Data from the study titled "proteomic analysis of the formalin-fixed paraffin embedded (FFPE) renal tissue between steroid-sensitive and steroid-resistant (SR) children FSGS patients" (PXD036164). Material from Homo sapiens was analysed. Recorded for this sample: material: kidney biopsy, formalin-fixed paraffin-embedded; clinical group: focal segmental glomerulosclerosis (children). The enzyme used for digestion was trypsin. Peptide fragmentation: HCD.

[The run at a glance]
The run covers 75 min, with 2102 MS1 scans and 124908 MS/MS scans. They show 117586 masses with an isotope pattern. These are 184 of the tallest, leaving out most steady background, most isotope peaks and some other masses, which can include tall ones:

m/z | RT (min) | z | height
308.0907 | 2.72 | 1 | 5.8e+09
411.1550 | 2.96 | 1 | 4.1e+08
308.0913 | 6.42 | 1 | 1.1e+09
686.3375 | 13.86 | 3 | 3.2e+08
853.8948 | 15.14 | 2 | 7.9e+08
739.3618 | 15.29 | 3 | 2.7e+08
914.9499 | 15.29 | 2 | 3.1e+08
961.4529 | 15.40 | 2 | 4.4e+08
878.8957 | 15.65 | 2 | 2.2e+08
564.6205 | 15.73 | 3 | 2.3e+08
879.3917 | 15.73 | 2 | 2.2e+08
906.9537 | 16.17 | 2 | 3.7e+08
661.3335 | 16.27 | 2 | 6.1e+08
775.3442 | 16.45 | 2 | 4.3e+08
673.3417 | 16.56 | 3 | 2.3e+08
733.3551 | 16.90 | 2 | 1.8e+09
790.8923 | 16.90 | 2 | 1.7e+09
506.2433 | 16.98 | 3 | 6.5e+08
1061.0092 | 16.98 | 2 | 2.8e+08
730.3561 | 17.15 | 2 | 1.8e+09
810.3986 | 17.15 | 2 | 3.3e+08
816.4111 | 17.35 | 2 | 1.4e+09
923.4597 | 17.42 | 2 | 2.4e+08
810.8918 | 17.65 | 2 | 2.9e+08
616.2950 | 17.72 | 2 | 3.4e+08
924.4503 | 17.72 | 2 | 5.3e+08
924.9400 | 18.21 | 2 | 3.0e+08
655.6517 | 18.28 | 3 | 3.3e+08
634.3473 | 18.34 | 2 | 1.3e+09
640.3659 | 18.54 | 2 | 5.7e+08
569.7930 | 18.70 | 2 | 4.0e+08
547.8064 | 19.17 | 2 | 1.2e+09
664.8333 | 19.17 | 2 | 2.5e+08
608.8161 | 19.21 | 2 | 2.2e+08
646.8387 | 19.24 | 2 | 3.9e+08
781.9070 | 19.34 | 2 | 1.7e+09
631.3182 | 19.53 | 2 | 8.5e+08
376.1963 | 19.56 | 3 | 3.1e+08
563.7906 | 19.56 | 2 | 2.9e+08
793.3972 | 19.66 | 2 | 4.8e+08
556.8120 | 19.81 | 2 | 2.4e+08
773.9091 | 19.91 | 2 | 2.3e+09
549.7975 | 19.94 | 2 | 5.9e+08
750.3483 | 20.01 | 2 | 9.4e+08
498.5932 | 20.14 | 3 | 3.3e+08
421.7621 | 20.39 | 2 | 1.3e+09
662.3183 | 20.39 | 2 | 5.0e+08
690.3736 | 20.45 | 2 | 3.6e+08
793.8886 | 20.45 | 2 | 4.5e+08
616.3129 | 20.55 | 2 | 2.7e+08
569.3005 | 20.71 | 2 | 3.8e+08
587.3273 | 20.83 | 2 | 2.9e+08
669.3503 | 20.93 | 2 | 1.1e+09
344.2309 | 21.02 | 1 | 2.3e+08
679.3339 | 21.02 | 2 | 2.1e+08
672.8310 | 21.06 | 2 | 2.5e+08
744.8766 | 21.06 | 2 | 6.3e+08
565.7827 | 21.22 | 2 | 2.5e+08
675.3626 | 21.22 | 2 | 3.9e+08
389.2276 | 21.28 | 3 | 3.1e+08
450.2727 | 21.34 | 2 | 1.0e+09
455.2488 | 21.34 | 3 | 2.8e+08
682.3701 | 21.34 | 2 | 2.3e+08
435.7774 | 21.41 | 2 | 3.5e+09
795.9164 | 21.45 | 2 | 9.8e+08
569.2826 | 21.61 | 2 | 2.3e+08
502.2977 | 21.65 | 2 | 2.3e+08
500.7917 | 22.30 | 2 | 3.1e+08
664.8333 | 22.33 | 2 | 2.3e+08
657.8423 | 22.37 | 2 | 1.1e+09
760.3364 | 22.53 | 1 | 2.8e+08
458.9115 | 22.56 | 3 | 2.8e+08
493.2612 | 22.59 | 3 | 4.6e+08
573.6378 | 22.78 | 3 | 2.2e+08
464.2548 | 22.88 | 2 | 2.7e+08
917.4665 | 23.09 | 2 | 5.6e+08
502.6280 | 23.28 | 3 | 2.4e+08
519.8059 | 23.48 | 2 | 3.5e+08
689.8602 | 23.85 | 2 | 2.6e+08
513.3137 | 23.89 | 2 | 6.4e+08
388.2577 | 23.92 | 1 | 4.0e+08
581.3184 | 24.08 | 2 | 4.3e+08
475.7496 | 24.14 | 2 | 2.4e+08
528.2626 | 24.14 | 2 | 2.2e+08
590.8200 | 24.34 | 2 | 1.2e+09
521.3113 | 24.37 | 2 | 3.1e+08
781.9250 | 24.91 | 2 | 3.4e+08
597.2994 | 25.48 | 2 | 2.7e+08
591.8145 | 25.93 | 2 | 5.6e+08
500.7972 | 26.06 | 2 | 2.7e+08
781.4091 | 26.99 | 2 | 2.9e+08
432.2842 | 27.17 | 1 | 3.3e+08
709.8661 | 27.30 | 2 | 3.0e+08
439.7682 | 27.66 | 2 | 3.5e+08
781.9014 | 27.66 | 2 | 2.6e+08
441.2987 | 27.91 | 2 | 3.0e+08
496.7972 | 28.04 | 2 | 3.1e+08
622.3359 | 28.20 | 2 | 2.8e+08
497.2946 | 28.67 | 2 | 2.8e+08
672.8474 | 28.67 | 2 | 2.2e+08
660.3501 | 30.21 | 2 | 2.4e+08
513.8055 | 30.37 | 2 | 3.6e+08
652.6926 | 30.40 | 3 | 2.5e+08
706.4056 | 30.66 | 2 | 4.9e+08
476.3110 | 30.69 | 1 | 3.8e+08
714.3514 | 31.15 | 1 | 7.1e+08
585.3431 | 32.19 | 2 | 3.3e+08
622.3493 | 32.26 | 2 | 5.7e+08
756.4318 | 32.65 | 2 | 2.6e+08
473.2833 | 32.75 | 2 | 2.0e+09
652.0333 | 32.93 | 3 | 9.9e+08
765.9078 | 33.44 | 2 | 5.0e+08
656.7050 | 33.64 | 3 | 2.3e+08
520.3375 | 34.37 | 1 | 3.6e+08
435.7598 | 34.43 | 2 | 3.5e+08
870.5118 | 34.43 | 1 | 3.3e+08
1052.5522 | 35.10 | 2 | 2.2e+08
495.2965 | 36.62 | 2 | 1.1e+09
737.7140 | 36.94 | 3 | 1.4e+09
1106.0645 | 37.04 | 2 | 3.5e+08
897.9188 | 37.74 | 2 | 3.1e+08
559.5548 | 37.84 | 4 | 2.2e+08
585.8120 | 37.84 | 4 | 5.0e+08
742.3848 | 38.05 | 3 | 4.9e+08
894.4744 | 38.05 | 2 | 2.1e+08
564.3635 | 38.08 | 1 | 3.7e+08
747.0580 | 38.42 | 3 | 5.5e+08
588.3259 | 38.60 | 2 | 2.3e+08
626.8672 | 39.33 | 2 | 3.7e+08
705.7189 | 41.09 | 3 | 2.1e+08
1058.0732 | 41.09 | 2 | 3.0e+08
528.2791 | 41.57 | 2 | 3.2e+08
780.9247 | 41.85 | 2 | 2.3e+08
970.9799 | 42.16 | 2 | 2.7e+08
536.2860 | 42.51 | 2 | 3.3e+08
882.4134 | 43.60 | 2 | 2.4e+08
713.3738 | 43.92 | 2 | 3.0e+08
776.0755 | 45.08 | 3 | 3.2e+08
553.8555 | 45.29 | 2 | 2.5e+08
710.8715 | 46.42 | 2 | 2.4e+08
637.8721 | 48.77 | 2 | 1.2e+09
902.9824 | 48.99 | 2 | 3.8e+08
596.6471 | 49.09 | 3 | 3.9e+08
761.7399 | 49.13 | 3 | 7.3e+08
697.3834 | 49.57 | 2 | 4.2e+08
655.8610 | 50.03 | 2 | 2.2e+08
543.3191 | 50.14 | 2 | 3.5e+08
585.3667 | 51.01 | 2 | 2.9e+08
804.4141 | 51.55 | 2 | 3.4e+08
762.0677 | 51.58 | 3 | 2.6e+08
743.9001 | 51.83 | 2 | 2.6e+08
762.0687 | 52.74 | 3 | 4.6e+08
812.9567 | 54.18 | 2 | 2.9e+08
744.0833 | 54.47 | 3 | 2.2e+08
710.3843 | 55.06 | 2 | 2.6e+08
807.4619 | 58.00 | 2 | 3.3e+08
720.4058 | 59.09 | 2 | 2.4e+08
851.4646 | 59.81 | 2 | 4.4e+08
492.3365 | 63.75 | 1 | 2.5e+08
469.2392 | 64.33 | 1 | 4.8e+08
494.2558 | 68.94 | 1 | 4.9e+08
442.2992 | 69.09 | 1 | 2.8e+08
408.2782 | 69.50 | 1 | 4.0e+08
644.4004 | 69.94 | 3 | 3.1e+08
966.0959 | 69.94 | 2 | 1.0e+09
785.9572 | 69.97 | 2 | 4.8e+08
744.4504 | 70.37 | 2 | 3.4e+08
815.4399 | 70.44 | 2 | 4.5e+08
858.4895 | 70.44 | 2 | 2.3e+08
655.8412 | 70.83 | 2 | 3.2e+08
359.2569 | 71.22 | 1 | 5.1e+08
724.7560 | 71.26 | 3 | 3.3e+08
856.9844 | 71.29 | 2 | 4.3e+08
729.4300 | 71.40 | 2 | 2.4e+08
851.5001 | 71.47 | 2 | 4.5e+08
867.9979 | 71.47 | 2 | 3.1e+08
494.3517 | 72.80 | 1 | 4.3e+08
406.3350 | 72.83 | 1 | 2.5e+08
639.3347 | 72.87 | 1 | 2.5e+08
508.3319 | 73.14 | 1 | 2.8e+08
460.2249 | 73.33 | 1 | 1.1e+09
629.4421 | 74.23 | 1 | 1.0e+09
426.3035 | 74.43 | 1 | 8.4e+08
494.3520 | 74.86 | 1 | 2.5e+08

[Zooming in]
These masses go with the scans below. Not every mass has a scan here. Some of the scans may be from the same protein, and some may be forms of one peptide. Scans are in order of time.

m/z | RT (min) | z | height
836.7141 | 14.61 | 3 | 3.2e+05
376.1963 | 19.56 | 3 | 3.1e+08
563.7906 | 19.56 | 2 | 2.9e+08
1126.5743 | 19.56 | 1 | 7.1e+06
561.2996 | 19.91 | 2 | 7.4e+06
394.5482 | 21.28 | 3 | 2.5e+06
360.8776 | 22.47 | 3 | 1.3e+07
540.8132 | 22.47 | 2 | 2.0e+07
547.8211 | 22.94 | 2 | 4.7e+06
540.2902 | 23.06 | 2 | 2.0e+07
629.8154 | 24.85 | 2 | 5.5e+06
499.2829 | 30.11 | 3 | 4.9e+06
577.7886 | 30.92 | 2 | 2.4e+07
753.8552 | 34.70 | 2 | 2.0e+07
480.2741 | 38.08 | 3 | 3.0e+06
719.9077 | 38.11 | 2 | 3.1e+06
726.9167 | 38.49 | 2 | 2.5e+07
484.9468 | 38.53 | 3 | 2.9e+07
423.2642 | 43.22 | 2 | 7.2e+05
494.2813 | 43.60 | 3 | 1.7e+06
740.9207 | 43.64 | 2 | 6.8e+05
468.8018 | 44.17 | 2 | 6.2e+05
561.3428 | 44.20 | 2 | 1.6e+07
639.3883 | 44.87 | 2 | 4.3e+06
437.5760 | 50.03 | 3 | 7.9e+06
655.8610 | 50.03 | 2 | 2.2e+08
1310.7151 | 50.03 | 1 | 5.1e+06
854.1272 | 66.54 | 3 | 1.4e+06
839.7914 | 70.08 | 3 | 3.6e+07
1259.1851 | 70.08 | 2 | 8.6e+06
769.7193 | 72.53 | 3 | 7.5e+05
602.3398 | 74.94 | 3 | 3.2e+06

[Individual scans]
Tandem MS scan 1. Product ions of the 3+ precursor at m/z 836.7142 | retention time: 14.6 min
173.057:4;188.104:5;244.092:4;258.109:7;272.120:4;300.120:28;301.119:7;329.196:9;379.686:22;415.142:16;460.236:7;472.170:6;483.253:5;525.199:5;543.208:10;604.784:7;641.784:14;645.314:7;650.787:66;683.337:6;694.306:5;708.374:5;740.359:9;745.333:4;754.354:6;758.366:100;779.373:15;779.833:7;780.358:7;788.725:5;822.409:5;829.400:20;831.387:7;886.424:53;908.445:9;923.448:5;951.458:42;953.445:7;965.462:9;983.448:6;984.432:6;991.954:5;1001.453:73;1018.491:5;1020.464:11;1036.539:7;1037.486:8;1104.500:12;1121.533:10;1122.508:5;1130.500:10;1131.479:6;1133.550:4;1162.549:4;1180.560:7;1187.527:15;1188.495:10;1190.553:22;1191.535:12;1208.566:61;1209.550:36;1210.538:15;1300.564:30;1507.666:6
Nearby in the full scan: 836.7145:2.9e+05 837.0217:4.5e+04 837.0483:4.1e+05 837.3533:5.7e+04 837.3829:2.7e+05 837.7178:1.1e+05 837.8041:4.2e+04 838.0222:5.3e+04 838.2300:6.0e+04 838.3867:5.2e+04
Assignments: none made
Top hit: no peptide assigned

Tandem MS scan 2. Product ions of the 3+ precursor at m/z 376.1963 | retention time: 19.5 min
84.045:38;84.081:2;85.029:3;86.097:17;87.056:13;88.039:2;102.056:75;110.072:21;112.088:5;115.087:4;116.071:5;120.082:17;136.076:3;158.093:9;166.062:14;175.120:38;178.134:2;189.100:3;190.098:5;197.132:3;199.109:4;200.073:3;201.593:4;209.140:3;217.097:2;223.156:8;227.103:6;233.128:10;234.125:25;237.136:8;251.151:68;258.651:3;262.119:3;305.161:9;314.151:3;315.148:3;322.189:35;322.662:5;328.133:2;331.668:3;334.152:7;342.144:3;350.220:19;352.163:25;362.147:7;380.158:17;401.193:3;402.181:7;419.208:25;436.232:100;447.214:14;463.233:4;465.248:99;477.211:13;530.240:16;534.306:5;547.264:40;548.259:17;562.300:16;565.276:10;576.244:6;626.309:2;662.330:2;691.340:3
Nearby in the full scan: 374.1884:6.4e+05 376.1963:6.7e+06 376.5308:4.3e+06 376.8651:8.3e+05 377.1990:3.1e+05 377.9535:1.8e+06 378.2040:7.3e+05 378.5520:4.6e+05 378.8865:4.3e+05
Assignments: 175.120: y1; 322.189: y2; 436.232: y3; 565.276: y4; 662.330: y5; 331.668: y5^2+; 251.151: b2; 350.220: b3; 465.248: b4; 233.128: b4^2+; 562.300: b5; 691.340: b6; 158.093: y1-NH3; 305.161: y2-NH3; 419.208: y3-NH3; 547.264: y4-H2O; 322.662: y5-H2O^2+; 223.156: a2; 534.306: a5; 199.109: int PE-CO; 209.140: int HV-CO; 227.103: int PE; 234.125: int NF-CO; 237.136: int HV; 262.119: int NF; 352.163: int HVD; 84.045: immonium E-H2O; 86.097: immonium L/I; 87.056: immonium N; 88.039: immonium D; 102.056: immonium E; 110.072: immonium H; 112.088: immonium R-NH3; 120.082: immonium F
Top hit: LHVDPENFR
Chance of being right: 99%
Source protein: Hemoglobin subunit beta (HBB, P68871) (or a close relative)

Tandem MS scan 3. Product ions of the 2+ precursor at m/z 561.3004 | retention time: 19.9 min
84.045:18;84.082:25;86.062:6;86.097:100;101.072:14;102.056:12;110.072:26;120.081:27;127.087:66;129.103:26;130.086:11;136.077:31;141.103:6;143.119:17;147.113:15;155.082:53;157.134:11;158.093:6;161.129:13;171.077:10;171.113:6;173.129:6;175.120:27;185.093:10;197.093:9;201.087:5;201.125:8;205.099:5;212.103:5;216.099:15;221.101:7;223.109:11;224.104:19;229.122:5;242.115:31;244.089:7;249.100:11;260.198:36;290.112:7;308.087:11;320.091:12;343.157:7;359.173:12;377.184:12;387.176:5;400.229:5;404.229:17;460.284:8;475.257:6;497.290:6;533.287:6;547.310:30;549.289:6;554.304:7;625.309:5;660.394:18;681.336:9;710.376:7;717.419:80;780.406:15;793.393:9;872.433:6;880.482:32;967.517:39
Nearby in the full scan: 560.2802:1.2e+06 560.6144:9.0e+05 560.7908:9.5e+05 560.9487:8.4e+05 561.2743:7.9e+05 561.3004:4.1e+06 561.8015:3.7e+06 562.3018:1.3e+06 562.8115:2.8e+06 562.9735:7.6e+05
Assignments: 147.113: y1; 460.284: y4; 547.310: y5; 660.394: y6; 717.419: y7; 880.482: y8; 967.517: y9; 155.082: b2; 242.115: b3; 129.103: y1-H2O; 130.086: y1-NH3; 475.257: y9-H2O^2+; 224.104: b3-H2O; 127.087: a2; 143.119: int GL-CO; 171.113: int GL; 173.129: int LS-CO; 185.093: int PS; 201.125: int LS; 84.082: immonium K-NH3; 86.097: immonium L/I; 136.077: immonium Y
Top hit: GPSYGLSAE(me)VK
Chance of being right: 35%
Lower-ranked matches: GPSYGLSAEVK(me) 30%; another sequence or form 35%
Source protein: Calponin-3 (CNN3, Q15417) (or a close relative), if the peptide is right

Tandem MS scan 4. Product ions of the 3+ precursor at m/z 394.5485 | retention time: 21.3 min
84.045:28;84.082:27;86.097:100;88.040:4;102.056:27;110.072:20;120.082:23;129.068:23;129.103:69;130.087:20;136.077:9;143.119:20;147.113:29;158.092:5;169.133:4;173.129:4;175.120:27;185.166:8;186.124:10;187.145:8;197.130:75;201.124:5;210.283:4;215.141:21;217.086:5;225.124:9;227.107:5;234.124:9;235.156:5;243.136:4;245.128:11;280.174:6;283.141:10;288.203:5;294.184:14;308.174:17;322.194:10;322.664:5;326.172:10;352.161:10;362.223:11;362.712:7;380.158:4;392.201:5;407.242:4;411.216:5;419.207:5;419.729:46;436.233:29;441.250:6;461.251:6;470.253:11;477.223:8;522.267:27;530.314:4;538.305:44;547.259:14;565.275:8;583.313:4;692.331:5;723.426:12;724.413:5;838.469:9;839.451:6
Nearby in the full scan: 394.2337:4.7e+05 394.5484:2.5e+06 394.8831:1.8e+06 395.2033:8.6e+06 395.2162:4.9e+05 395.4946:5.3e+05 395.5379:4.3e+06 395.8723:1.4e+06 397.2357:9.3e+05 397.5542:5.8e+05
Assignments: 147.113: y1; 294.184: y2; 441.250: y3; 538.305: y4; 723.426: y6; 419.729: y7^2+; 470.253: y8^2+; 243.136: b2; 322.664: b6^2+; 129.103: y1-H2O; 130.087: y1-NH3; 411.216: y7-NH3^2+; 461.251: y8-H2O^2+; 225.124: b2-H2O; 326.172: b3-H2O; 102.056: a1; 215.141: a2; 392.201: int PFF; 84.045: immonium E-H2O; 84.082: immonium K-NH3; 86.097: immonium L/I; 120.082: immonium F
Top hit: EITN(deam)GKPFFK
Chance of being right: 98%
Source protein: Fibrillin-1 (FBN1, P35555)

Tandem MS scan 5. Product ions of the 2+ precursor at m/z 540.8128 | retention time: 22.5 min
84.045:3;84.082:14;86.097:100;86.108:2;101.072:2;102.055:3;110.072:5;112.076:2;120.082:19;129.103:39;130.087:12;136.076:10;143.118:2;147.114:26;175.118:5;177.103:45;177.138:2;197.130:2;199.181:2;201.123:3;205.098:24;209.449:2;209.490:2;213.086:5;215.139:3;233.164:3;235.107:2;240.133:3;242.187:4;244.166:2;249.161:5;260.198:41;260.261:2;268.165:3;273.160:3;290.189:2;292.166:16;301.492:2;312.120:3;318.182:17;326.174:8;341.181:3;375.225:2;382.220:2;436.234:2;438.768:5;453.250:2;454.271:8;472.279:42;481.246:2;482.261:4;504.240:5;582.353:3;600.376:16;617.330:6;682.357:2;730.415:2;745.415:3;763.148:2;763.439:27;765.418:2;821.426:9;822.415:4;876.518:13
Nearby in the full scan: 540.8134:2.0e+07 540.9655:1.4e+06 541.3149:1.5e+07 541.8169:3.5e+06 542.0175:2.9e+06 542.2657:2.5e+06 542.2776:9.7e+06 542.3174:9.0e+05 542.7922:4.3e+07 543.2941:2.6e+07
Assignments: 147.114: y1; 260.198: y2; 375.225: y3; 472.279: y4; 600.376: y5; 763.439: y6; 382.220: y6^2+; 876.518: y7; 438.768: y7^2+; 205.098: b2; 318.182: b3; 481.246: b4; 821.426: b7; 129.103: y1-H2O; 130.087: y1-NH3; 242.187: y2-H2O; 454.271: y4-H2O; 177.103: a2; 290.189: a3; 453.250: a4; 213.086: int PD; 292.166: int YK; 326.174: int PDL; 341.181: int KPD; 84.082: immonium K-NH3; 86.097: immonium L/I; 120.082: immonium F; 136.076: immonium Y
Top hit: GFIYKPDLK
Chance of being right: 99%
Source protein: Fibrillin-1 (FBN1, P35555)

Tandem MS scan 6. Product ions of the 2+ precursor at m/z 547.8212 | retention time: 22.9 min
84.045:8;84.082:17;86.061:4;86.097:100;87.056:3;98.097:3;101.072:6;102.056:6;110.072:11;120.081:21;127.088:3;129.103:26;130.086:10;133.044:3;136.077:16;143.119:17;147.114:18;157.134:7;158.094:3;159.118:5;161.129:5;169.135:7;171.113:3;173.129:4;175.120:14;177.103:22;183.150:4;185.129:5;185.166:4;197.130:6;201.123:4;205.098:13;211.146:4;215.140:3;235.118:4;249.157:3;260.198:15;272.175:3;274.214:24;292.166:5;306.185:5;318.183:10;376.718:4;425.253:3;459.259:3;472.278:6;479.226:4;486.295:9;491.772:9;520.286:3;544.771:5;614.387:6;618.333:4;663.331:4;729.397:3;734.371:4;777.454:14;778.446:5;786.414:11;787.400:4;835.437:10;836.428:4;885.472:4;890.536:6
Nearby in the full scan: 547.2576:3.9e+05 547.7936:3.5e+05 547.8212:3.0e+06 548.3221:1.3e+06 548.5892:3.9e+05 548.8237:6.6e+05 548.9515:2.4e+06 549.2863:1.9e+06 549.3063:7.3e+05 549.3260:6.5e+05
Assignments: none made
Top hit: no confident match

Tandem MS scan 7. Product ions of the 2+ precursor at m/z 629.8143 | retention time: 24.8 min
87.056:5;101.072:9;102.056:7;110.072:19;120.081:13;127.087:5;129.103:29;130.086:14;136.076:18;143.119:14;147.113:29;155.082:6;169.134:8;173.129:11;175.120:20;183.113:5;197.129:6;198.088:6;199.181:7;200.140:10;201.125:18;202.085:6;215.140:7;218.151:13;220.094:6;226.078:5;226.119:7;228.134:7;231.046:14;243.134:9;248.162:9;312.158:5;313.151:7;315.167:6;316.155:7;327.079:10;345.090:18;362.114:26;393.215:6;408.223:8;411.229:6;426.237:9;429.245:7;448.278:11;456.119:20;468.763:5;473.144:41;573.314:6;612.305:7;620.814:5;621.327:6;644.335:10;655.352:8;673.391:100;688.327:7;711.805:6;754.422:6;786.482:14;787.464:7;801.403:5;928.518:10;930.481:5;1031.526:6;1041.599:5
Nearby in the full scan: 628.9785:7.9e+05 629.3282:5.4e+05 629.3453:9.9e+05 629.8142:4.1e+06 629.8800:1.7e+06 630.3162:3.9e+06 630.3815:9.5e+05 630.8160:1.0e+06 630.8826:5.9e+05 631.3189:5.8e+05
Assignments: 147.113: y1; 248.162: y2; 448.278: y4; 673.391: y6; 786.482: y7; 231.046: b2; 345.090: b3; 473.144: b4; 129.103: y1-H2O; 130.086: y1-NH3; 327.079: b3-H2O; 456.119: b4-NH3; 620.814: parent-H2O^2+; 313.151: int PQS; 426.237: int LPQS; 87.056: immonium N; 101.072: immonium Q
Top hit: C(pyrocam)SNQLPQSITK
Chance of being right: 75%
Lower-ranked matches: another sequence or form 25%
Source protein: Fibrillin-1 (FBN1, P35555), if the peptide is right

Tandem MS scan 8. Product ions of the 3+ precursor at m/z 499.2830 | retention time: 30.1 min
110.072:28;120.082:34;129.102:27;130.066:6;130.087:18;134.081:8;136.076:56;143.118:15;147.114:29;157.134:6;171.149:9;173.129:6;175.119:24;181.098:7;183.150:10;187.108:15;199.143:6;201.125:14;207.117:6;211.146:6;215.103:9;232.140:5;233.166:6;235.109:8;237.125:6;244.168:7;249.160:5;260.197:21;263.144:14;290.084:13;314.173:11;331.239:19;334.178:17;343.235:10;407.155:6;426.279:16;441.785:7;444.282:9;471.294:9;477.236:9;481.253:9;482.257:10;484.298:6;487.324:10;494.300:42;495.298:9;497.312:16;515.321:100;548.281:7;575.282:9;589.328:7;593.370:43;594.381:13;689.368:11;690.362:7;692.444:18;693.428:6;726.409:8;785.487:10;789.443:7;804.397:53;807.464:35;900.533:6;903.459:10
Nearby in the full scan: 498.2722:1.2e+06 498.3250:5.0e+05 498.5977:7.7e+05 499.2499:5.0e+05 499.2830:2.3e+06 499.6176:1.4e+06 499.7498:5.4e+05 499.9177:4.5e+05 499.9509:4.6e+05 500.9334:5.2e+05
Assignments: 147.114: y1; 260.197: y2; 331.239: y3; 494.300: y4; 593.370: y5; 692.444: y6; 807.464: y7; 689.368: b6; 804.397: b7; 903.459: b8; 129.102: y1-H2O; 130.087: y1-NH3; 314.173: int DVV; 334.178: int VYA; 477.236: int DVVY; 136.076: immonium Y
Top hit: KTVTAM(cam)DVVYALK
Chance of being right: 35%
Lower-ranked matches: (cam)-KTVTAMDVVYALK 25%; K(cam)TVTAMDVVYALK 10%; another sequence or form 30%
Source protein: Histone H4 (H4C1, P62805), if the peptide is right

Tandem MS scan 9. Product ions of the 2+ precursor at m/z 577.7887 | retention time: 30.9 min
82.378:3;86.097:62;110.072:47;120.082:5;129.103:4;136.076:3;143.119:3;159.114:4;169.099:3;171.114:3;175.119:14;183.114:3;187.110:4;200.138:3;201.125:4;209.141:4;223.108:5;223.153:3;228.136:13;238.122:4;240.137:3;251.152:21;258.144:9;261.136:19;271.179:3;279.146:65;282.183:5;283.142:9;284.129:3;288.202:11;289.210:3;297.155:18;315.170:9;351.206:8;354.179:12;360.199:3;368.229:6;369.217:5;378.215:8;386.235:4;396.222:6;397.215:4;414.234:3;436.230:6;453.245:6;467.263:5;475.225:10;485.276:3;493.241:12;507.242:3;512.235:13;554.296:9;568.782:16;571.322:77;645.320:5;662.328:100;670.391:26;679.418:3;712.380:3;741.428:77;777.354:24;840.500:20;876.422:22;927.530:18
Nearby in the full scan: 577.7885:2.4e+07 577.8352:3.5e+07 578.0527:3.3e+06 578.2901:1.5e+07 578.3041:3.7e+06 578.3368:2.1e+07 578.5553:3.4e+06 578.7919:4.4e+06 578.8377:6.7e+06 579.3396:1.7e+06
Compared with scan 2, the neutral mass is about 28.00 Da heavier. The peaks in common include scan 2's y1, y3 and y5. Moved by the same mass: that scan's b2 to 279.146, b3 to 378.215, b4 to 493.241.
Assignments: 175.119: y1; 436.230: y3; 283.142: y4^2+; 662.328: y5; 777.354: y6; 876.422: y7; 507.242: y8^2+; 279.146: b2; 378.215: b3; 493.241: b4; 261.136: b2-H2O; 360.199: b3-H2O; 475.225: b4-H2O; 238.122: b4-H2O^2+; 251.152: a2; 568.782: parent-H2O^2+; 86.097: immonium L/I; 110.072: immonium H; 120.082: immonium F
Top hit: (fo)-LHVDPENFR
Chance of being right: 85%
Lower-ranked matches: another sequence or form 15%
Source protein: Hemoglobin subunit beta (HBB, P68871) (or a close relative)

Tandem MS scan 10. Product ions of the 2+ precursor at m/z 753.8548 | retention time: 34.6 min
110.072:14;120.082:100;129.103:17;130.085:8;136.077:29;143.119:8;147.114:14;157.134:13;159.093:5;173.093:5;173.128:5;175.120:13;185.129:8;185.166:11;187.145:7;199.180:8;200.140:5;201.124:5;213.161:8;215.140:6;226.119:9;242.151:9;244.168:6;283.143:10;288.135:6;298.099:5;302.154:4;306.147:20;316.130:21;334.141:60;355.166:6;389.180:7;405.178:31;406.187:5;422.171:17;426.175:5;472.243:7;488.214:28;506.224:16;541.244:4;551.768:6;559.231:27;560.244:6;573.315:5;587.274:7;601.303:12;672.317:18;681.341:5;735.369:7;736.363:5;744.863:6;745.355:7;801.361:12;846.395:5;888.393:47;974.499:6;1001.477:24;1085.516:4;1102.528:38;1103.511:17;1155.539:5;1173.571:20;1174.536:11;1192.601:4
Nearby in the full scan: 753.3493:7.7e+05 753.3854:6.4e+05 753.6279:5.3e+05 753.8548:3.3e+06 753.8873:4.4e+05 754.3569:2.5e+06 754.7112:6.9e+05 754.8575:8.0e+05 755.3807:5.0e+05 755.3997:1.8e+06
Assignments: 147.114: y1; 422.171: y3; 559.231: y4; 672.317: y5; 801.361: y6; 888.393: y7; 1001.477: y8; 1102.528: y9; 551.768: y9^2+; 1173.571: y10; 334.141: b3; 405.178: b4; 506.224: b5; 129.103: y1-H2O; 130.085: y1-NH3; 1155.539: y10-H2O; 316.130: b3-H2O; 488.214: b5-H2O; 601.303: b6-H2O; 306.147: a3; 173.093: int AT; 173.128: int LS-CO; 187.145: int TL-CO; 201.124: int LS; 215.140: int TL; 298.099: int HC(cam); 110.072: immonium H; 120.082: immonium F
Top hit: (fo)-GTFATLSELHC(cam)DK
Chance of being right: 90%
Source protein: Hemoglobin subunit beta (HBB, P68871) (or a close relative)

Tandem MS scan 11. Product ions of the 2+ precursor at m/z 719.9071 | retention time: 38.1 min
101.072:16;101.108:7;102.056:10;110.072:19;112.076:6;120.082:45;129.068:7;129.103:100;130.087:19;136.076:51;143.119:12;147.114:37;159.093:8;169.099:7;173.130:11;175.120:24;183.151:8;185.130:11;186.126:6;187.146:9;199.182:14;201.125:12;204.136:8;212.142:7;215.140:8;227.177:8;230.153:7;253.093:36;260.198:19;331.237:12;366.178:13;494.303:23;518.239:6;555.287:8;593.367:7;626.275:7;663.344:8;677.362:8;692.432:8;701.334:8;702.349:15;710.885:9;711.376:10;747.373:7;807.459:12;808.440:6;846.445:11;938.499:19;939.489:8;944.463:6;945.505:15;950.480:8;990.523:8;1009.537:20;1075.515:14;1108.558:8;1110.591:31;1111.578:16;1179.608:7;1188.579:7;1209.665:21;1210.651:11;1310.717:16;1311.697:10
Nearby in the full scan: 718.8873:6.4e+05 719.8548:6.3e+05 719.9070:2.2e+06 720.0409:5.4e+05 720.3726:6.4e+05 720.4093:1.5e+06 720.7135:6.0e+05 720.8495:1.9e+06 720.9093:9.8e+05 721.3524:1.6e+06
Assignments: 147.114: y1; 260.198: y2; 331.237: y3; 494.303: y4; 593.367: y5; 692.432: y6; 807.459: y7; 938.499: y8; 1009.537: y9; 1110.591: y10; 1209.665: y11; 1310.717: y12; 230.153: b2; 747.373: b7; 846.445: b8; 945.505: b9; 1108.558: b10; 1179.608: b11; 129.103: y1-H2O; 130.087: y1-NH3; 212.142: b2-H2O; 101.108: a1; 710.885: parent-H2O^2+; 711.376: parent-NH3^2+; 173.130: int TV-CO; 185.130: int AL; 201.125: int TV; 136.076: immonium Y
Top hit: KTVTAMDVVYALK
Chance of being right: 99%
Source protein: Histone H4 (H4C1, P62805)

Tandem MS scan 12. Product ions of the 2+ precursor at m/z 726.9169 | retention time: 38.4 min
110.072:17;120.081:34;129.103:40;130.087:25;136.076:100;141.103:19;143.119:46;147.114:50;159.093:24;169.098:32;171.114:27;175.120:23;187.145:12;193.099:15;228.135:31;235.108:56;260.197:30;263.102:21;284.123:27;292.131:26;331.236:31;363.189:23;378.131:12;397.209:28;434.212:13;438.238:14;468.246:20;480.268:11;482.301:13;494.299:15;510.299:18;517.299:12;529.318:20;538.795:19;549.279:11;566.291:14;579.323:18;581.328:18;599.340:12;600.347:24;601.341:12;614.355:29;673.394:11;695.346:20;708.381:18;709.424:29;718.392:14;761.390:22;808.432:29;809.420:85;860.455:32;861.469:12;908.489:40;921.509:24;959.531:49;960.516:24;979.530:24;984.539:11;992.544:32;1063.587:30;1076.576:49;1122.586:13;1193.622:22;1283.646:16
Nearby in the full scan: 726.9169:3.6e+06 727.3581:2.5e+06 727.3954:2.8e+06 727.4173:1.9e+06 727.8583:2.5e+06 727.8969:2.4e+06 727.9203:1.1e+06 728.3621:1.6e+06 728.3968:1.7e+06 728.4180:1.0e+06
Against scan 11, this peptide measures about 14.02 Da heavier. Shared peaks include scan 11's y1, y2, y3 and y4. Shifted by that mass: that scan's b7 to 761.390, b8 to 860.455, b9 to 959.531, b10 to 1122.586, b11 to 1193.622.
Assignments: 147.114: y1; 260.197: y2; 331.236: y3; 494.299: y4; 761.390: b7; 860.455: b8; 959.531: b9; 480.268: b9^2+; 1122.586: b10; 1193.622: b11; 129.103: y1-H2O; 130.087: y1-NH3; 718.392: parent-NH3^2+; 136.076: immonium Y
Top hit: K(me)TVTAMDVVYALK
Chance of being right: 85%
Lower-ranked matches: another sequence or form 15%
Source protein: Histone H4 (H4C1, P62805)

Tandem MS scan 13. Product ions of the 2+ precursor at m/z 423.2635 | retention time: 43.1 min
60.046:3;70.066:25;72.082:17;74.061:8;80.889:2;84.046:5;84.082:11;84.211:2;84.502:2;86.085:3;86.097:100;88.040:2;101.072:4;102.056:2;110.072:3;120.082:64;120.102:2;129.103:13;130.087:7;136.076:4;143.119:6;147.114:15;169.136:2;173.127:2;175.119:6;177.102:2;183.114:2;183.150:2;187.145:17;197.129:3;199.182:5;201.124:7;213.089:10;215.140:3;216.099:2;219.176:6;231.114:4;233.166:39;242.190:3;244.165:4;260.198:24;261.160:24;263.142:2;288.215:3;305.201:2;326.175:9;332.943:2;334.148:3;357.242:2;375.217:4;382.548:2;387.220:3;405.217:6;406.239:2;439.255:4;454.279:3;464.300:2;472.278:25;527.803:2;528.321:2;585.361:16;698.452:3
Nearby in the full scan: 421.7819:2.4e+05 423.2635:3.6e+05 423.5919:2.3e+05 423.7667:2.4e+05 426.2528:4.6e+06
Assignments: 147.114: y1; 260.198: y2; 375.217: y3; 472.278: y4; 585.361: y5; 698.452: y6; 261.160: b2; 129.103: y1-H2O; 130.087: y1-NH3; 233.166: a2; 213.089: int PD; 326.175: int IPD; 439.255: int LIPD; 70.066: immonium P; 84.082: immonium K-NH3; 86.097: immonium L/I; 88.040: immonium D; 120.082: immonium F
Top hit: FLIPDIK
Chance of being right: 99%
Source protein: UDP-glucuronosyltransferase 3A1 (UGT3A1, Q6NUS8)

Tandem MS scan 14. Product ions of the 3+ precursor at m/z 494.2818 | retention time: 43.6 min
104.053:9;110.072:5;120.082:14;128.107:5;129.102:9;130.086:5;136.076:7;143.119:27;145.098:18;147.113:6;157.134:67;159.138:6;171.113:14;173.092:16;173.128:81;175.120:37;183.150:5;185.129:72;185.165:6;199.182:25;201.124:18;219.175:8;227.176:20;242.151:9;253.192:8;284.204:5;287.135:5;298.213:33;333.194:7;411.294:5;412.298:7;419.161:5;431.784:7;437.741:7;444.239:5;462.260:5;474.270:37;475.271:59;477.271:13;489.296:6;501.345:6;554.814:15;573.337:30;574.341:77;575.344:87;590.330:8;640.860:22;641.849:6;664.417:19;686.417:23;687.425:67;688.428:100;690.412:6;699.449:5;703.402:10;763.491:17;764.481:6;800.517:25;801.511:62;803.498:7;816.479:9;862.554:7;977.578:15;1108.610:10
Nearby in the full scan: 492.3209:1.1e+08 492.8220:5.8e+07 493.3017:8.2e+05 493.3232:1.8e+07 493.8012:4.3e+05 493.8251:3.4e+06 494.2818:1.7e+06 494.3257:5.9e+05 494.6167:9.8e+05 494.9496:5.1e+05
Assignments: 175.120: y1; 501.345: y4; 664.417: y5; 763.491: y6; 862.554: y7; 431.784: y7^2+; 977.578: y8; 489.296: y8^2+; 1108.610: y9; 554.814: y9^2+; 590.330: y10^2+; 640.860: y11^2+; 201.124: b2; 173.128: a2; 419.161: int TAMD; 104.053: immonium M; 136.076: immonium Y
Top hit: TVTAMDVVYALK(me)R
Chance of being right: 85%
Lower-ranked matches: another sequence or form 15%
Source protein: Histone H4 (H4C1, P62805)

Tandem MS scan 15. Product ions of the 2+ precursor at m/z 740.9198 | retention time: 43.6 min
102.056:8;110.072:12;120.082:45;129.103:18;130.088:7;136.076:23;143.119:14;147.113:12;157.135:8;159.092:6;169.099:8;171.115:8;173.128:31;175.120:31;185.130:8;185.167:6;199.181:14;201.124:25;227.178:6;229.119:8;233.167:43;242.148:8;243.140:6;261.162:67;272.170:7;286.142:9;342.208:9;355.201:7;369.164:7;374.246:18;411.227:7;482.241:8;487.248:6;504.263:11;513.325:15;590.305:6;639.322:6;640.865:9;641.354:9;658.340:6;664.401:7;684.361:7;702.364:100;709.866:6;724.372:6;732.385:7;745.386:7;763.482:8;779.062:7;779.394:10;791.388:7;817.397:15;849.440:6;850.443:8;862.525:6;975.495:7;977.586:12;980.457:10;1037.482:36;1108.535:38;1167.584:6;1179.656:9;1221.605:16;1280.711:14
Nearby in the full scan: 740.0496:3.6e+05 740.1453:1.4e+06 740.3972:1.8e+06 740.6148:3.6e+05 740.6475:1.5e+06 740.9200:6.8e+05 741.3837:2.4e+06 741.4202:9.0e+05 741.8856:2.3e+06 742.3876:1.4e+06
Same neutral mass as scan 14, in a different charge state and at about the same time. The peaks in common include scan 14's b2, y1, y5, y6, y8 and y11^2+.
Assignments: 175.120: y1; 664.401: y5; 763.482: y6; 977.586: y8; 1179.656: y10; 1280.711: y11; 640.865: y11^2+; 201.124: b2; 817.397: b8; 980.457: b9; 355.201: b4-H2O; 173.128: a2; 732.385: parent-NH3^2+; 136.076: immonium Y
Top hit: TVTAMDVVYALK(me)R
Chance of being right: 80%
Lower-ranked matches: another sequence or form 20%
Source protein: Histone H4 (H4C1, P62805), if the peptide is right

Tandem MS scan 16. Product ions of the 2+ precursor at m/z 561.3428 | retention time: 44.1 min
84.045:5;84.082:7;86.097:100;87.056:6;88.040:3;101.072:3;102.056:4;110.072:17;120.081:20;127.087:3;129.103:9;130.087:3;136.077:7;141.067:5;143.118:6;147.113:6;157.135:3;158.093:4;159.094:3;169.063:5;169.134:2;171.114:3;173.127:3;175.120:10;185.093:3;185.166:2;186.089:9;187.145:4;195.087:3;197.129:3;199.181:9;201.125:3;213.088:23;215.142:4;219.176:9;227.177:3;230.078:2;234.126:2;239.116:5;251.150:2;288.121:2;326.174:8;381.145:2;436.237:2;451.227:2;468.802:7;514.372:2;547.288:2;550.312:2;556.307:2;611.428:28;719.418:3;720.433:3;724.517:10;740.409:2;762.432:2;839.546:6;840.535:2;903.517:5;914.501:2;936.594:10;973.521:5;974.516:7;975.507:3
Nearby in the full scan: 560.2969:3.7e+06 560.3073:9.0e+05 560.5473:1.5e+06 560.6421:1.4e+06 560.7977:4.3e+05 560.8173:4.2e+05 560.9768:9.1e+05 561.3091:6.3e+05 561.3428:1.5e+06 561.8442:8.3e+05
Assignments: 175.120: y1; 514.372: y4; 611.428: y5; 724.517: y6; 839.546: y7; 936.594: y8; 468.802: y8^2+; 186.089: b2; 169.063: b2-NH3; 381.145: b4-NH3; 158.093: a2; 185.093: int PD-CO; 199.181: int IL-CO; 213.088: int PD; 227.177: int IL; 326.174: int PDL; 86.097: immonium L/I; 87.056: immonium N; 88.040: immonium D
Top hit: ANPDLPILIR
Chance of being right: 99%
Source protein: NADH dehydrogenase [ubiquinone] 1 alpha subcomplex subunit 2 (NDUFA2, O43678)

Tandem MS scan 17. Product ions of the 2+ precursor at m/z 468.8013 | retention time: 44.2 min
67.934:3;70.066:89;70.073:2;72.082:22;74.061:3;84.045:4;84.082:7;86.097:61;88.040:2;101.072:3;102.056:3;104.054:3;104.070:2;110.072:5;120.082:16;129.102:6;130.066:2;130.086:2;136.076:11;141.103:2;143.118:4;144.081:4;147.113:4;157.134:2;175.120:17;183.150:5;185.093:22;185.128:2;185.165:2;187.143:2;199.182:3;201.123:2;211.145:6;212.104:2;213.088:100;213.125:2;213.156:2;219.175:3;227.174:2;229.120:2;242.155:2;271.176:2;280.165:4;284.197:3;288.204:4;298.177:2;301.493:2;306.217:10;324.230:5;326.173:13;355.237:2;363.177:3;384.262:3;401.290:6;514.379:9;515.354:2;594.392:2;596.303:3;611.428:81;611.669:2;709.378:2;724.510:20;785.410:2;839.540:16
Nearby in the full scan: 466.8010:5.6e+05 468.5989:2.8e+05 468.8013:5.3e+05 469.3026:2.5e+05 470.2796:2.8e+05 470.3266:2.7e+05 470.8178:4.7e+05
Compared with scan 16, this peptide measures about 185.08 Da lighter. Recurring here: that scan's y1, y4, y5, y6 and y7.
Assignments: 175.120: y1; 288.204: y2; 401.290: y3; 514.379: y4; 611.428: y5; 306.217: y5^2+; 724.510: y6; 839.540: y7; 213.088: b2; 326.173: b3; 271.176: y2-NH3; 384.262: y3-NH3; 185.093: a2; 298.177: a3; 183.150: int LP-CO; 199.182: int IL-CO; 201.123: int DL-CO; 211.145: int LP; 227.174: int IL; 229.120: int DL; 324.230: int LPI; 70.066: immonium P; 86.097: immonium L/I; 88.040: immonium D
Top hit: PDLPILIR
Chance of being right: 99%
Source protein: NADH dehydrogenase [ubiquinone] 1 alpha subcomplex subunit 2 (NDUFA2, O43678)

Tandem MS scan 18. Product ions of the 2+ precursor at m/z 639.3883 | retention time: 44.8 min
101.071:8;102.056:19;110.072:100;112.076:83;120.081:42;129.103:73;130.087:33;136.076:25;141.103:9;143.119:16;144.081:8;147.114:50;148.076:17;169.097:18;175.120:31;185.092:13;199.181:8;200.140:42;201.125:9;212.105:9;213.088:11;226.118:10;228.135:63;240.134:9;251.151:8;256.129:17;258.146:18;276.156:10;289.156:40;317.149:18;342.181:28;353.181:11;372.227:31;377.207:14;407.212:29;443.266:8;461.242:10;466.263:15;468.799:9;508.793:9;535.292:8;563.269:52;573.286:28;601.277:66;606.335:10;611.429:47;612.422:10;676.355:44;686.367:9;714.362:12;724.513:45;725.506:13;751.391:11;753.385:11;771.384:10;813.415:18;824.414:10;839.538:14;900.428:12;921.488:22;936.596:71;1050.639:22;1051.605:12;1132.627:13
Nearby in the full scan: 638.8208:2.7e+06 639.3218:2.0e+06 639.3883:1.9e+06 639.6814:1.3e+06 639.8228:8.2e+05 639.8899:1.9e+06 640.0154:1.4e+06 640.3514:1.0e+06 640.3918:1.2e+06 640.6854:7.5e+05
Against scan 16, the neutral mass is about 156.09 Da heavier. Shared peaks include scan 16's y1, y5, y6, y7, y8 and y8^2+. Moved by the same mass: scan 16's b2 to 342.181 (b3 here).
Assignments: 175.120: y1; 611.429: y5; 724.513: y6; 839.538: y7; 936.596: y8; 468.799: y8^2+; 1050.639: y9; 228.135: b2; 342.181: b3; 129.103: a1; 200.140: a2
Top hit: K(fo)ANPDLPILIR
Chance of being right: 85%
Lower-ranked matches: another sequence or form 15%
Source protein: NADH dehydrogenase [ubiquinone] 1 alpha subcomplex subunit 2 (NDUFA2, O43678)

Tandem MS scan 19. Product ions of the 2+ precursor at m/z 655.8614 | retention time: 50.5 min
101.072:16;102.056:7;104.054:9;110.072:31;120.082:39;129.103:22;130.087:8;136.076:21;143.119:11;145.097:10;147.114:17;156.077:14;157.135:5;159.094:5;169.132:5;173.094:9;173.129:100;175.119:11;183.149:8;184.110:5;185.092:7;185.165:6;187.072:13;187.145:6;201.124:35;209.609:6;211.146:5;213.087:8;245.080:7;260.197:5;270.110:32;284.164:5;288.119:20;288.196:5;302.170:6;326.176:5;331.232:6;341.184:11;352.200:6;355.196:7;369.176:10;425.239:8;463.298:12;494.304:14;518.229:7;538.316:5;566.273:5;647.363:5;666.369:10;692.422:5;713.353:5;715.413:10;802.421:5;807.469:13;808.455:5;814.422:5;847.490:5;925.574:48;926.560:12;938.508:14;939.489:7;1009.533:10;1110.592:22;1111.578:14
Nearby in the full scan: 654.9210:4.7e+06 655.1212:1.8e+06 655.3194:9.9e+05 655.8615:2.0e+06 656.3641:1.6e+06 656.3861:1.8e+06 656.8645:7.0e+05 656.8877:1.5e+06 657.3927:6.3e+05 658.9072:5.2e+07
Against scan 11, the neutral mass is about 128.09 Da lighter. The peaks in common include that scan's y2, y3, y4, y6, y7, y8, y9 and y10.
Assignments: 147.114: y1; 260.197: y2; 331.232: y3; 494.304: y4; 692.422: y6; 807.469: y7; 938.508: y8; 1009.533: y9; 1110.592: y10; 201.124: b2; 302.170: b3; 129.103: y1-H2O; 130.087: y1-NH3; 284.164: b3-H2O; 355.196: b4-H2O; 173.129: a2; 104.054: immonium M; 136.076: immonium Y
Top hit: TVTAMDVVYALK
Chance of being right: 99%
Source protein: Histone H4 (H4C1, P62805)

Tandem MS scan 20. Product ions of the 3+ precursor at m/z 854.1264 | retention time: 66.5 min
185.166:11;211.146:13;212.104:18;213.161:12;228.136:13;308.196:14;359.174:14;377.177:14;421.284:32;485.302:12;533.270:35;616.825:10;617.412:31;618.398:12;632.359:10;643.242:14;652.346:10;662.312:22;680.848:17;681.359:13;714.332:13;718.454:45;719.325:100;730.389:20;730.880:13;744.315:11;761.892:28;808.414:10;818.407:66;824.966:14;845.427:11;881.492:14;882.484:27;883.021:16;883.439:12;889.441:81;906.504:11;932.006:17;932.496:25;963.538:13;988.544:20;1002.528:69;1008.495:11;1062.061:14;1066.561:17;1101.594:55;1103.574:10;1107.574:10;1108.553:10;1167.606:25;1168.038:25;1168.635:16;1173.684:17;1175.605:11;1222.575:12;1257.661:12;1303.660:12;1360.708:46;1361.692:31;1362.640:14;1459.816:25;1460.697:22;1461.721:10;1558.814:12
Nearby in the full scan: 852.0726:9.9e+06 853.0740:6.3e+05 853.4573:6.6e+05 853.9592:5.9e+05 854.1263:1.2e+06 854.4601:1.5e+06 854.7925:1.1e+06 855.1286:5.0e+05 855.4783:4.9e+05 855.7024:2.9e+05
Assignments: none made
Top hit: unknown

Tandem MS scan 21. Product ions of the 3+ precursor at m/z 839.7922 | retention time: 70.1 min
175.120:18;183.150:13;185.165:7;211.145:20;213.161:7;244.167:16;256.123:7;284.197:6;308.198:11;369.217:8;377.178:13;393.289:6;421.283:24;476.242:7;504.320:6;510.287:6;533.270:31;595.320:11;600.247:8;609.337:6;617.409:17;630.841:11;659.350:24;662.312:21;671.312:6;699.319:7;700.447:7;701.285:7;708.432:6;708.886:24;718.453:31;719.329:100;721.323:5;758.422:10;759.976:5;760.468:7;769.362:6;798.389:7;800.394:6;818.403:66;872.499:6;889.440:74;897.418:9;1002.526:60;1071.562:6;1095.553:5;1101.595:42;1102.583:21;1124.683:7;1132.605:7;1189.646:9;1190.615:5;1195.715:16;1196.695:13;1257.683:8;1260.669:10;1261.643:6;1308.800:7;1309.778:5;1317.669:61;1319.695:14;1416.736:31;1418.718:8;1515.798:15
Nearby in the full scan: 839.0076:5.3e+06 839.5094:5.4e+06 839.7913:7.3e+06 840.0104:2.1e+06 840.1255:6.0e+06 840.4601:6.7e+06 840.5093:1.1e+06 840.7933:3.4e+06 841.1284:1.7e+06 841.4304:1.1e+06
Assignments: 175.120: y1; 377.178: y3; 476.242: y4; 533.270: y5; 662.312: y6; 719.329: y7; 818.403: y8; 889.440: y9; 1002.526: y10; 1101.595: y11; 1257.683: y13; 211.145: b2; 308.198: b3; 421.283: b4; 617.409: b6; 718.453: b7; 1132.605: b11; 1189.646: b12; 1260.669: b13; 800.394: y8-H2O; 700.447: b7-H2O; 183.150: a2; 393.289: a4; 185.165: int VI-CO; 213.161: int VI; 284.197: int VIA; 504.320: int PPLPV
Top hit: LPPLPVTPGMEGAGVVIAVGEGVSDR
Chance of being right: 98%
Source protein: Synaptic vesicle membrane protein VAT-1 homolog (VAT1, Q99536)

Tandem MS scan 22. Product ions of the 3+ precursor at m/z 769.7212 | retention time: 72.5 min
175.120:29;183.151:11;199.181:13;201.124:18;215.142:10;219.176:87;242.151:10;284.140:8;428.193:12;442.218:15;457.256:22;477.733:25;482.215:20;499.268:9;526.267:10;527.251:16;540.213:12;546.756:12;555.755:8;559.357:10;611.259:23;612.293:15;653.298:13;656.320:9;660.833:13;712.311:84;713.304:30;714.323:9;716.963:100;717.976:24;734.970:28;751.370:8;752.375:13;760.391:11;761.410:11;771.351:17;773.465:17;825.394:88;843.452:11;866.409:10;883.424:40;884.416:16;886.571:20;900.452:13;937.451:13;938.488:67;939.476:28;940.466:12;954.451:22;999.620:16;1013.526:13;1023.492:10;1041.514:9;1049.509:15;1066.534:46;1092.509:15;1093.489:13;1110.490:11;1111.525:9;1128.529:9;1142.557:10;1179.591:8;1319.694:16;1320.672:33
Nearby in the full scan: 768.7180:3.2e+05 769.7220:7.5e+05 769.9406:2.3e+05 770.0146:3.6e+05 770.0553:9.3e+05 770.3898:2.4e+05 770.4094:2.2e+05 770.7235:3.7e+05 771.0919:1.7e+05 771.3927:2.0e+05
Assignments: 175.120: y1; 482.215: y3; 611.259: y4; 712.311: y5; 825.394: y6; 938.488: y7; 1066.534: y8; 940.466: y16^2+; 527.251: b5; 883.424: b8; 954.451: b9; 1128.529: b11; 1049.509: y8-NH3; 760.391: y13-H2O^2+; 1023.492: b10-H2O; 1110.490: b11-H2O
Top hit: DPSQVENLASSLQLITEC(cam)FR
Chance of being right: 99%
Source protein: Ataxin-10 (ATXN10, Q9UBB4)

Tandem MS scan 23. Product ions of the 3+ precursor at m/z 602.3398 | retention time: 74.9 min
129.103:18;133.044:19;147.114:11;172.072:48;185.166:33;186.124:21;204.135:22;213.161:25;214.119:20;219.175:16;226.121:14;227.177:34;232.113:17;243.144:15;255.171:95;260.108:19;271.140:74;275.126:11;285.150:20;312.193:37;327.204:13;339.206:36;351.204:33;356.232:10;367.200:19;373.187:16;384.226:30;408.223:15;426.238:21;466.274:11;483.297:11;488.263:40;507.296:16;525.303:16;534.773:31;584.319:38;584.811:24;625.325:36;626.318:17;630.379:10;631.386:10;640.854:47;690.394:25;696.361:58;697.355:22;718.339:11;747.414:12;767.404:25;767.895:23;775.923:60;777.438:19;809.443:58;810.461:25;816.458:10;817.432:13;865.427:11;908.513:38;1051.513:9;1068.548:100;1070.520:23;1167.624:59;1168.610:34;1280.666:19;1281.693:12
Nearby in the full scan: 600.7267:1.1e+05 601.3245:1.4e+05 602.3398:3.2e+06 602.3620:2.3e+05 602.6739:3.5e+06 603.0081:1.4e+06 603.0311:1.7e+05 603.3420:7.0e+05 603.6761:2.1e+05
Assignments: 147.114: y1; 204.135: y2; 351.204: y3; 488.263: y4; 625.325: y5; 696.361: y6; 809.443: y7; 908.513: y8; 1068.548: y9; 534.773: y9^2+; 1167.624: y10; 584.319: y10^2+; 640.854: y11^2+; 690.394: y12^2+; 747.414: y13^2+; 775.923: y14^2+; 255.171: b2; 312.193: b3; 426.238: b4; 525.303: b5; 129.103: y1-H2O; 186.124: y2-H2O; 1051.513: y9-NH3; 767.404: y14-NH3^2+; 408.223: b4-H2O; 507.296: b5-H2O; 227.177: a2; 172.072: int GN; 185.166: int VL-CO; 213.161: int VL; 214.119: int NV; 232.113: int VC(cam)-CO; 260.108: int VC(cam); 271.140: int GNV; 275.126: int HH; 327.204: int NVL; 384.226: int LGNV; 133.044: immonium C(cam)
Top hit: (fo)-LLGNVLVC(cam)VLAHHFGK
Chance of being right: 65%
Lower-ranked matches: another sequence or form 35%
Source protein: Hemoglobin subunit beta (HBB, P68871) (or a close relative), if the peptide is right

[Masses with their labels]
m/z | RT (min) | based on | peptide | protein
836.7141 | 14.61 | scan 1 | unknown | -
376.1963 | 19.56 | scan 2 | LHVDPENFR | HBB (or a close relative)
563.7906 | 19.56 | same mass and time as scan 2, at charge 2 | LHVDPENFR | HBB (or a close relative)
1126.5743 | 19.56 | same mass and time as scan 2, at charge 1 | LHVDPENFR | HBB (or a close relative)
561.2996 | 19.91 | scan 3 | GPSYGLSAE(me)VK (only a guess) | CNN3 (or a close relative), if the peptide is right
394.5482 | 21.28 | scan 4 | EITN(deam)GKPFFK | FBN1
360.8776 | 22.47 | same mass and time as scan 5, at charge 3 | GFIYKPDLK | FBN1
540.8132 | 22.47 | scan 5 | GFIYKPDLK | FBN1
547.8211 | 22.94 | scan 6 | unknown | -
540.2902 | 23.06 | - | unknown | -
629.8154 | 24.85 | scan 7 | C(pyrocam)SNQLPQSITK (uncertain) | FBN1, if the peptide is right
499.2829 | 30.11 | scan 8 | KTVTAM(cam)DVVYALK (only a guess) | H4C1, if the peptide is right
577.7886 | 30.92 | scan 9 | (fo)-LHVDPENFR | HBB (or a close relative)
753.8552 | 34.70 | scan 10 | (fo)-GTFATLSELHC(cam)DK | HBB (or a close relative)
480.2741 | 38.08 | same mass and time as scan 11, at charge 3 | KTVTAMDVVYALK | H4C1
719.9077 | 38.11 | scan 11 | KTVTAMDVVYALK | H4C1
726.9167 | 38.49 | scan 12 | K(me)TVTAMDVVYALK | H4C1
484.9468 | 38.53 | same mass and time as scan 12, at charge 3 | K(me)TVTAMDVVYALK | H4C1
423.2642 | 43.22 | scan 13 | FLIPDIK | UGT3A1
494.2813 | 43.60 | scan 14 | TVTAMDVVYALK(me)R | H4C1
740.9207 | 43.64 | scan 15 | TVTAMDVVYALK(me)R (uncertain) | H4C1, if the peptide is right
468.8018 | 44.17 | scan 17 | PDLPILIR | NDUFA2
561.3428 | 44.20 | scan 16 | ANPDLPILIR | NDUFA2
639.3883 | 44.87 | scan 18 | K(fo)ANPDLPILIR | NDUFA2
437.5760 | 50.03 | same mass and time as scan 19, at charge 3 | TVTAMDVVYALK | H4C1
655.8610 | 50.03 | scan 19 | TVTAMDVVYALK | H4C1
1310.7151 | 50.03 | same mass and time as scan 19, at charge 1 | TVTAMDVVYALK | H4C1
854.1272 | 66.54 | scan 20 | unknown | -
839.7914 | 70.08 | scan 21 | LPPLPVTPGMEGAGVVIAVGEGVSDR | VAT1
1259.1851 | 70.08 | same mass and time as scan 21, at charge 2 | LPPLPVTPGMEGAGVVIAVGEGVSDR | VAT1
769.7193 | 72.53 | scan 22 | DPSQVENLASSLQLITEC(cam)FR | ATXN10
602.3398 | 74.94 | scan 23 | (fo)-LLGNVLVC(cam)VLAHHFGK (uncertain) | HBB (or a close relative), if the peptide is right

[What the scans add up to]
- Scans 2, 9 and 10: 2 peptides of Hemoglobin subunit beta (HBB, P68871). These scans cover residues 84-105 of its 147 residues. 1 of the peptides could also come from a close relative. Scan 23 may belong here too.
- Scans 4 and 5: 2 peptides of Fibrillin-1 (FBN1, P35555). These scans cover residues 795-803 and 1018-1027 of its 2871 residues. Scan 7 may belong here too.
- Scans 11, 12, 14 and 19: 3 peptides of Histone H4 (H4C1, P62805). These scans cover residues 80-93 of its 103 residues. Scans 8 and 15 may belong here too.
- Scans 16, 17 and 18: 3 peptides of NADH dehydrogenase [ubiquinone] 1 alpha subcomplex subunit 2 (NDUFA2, O43678). These scans cover residues 46-56 of its 99 residues.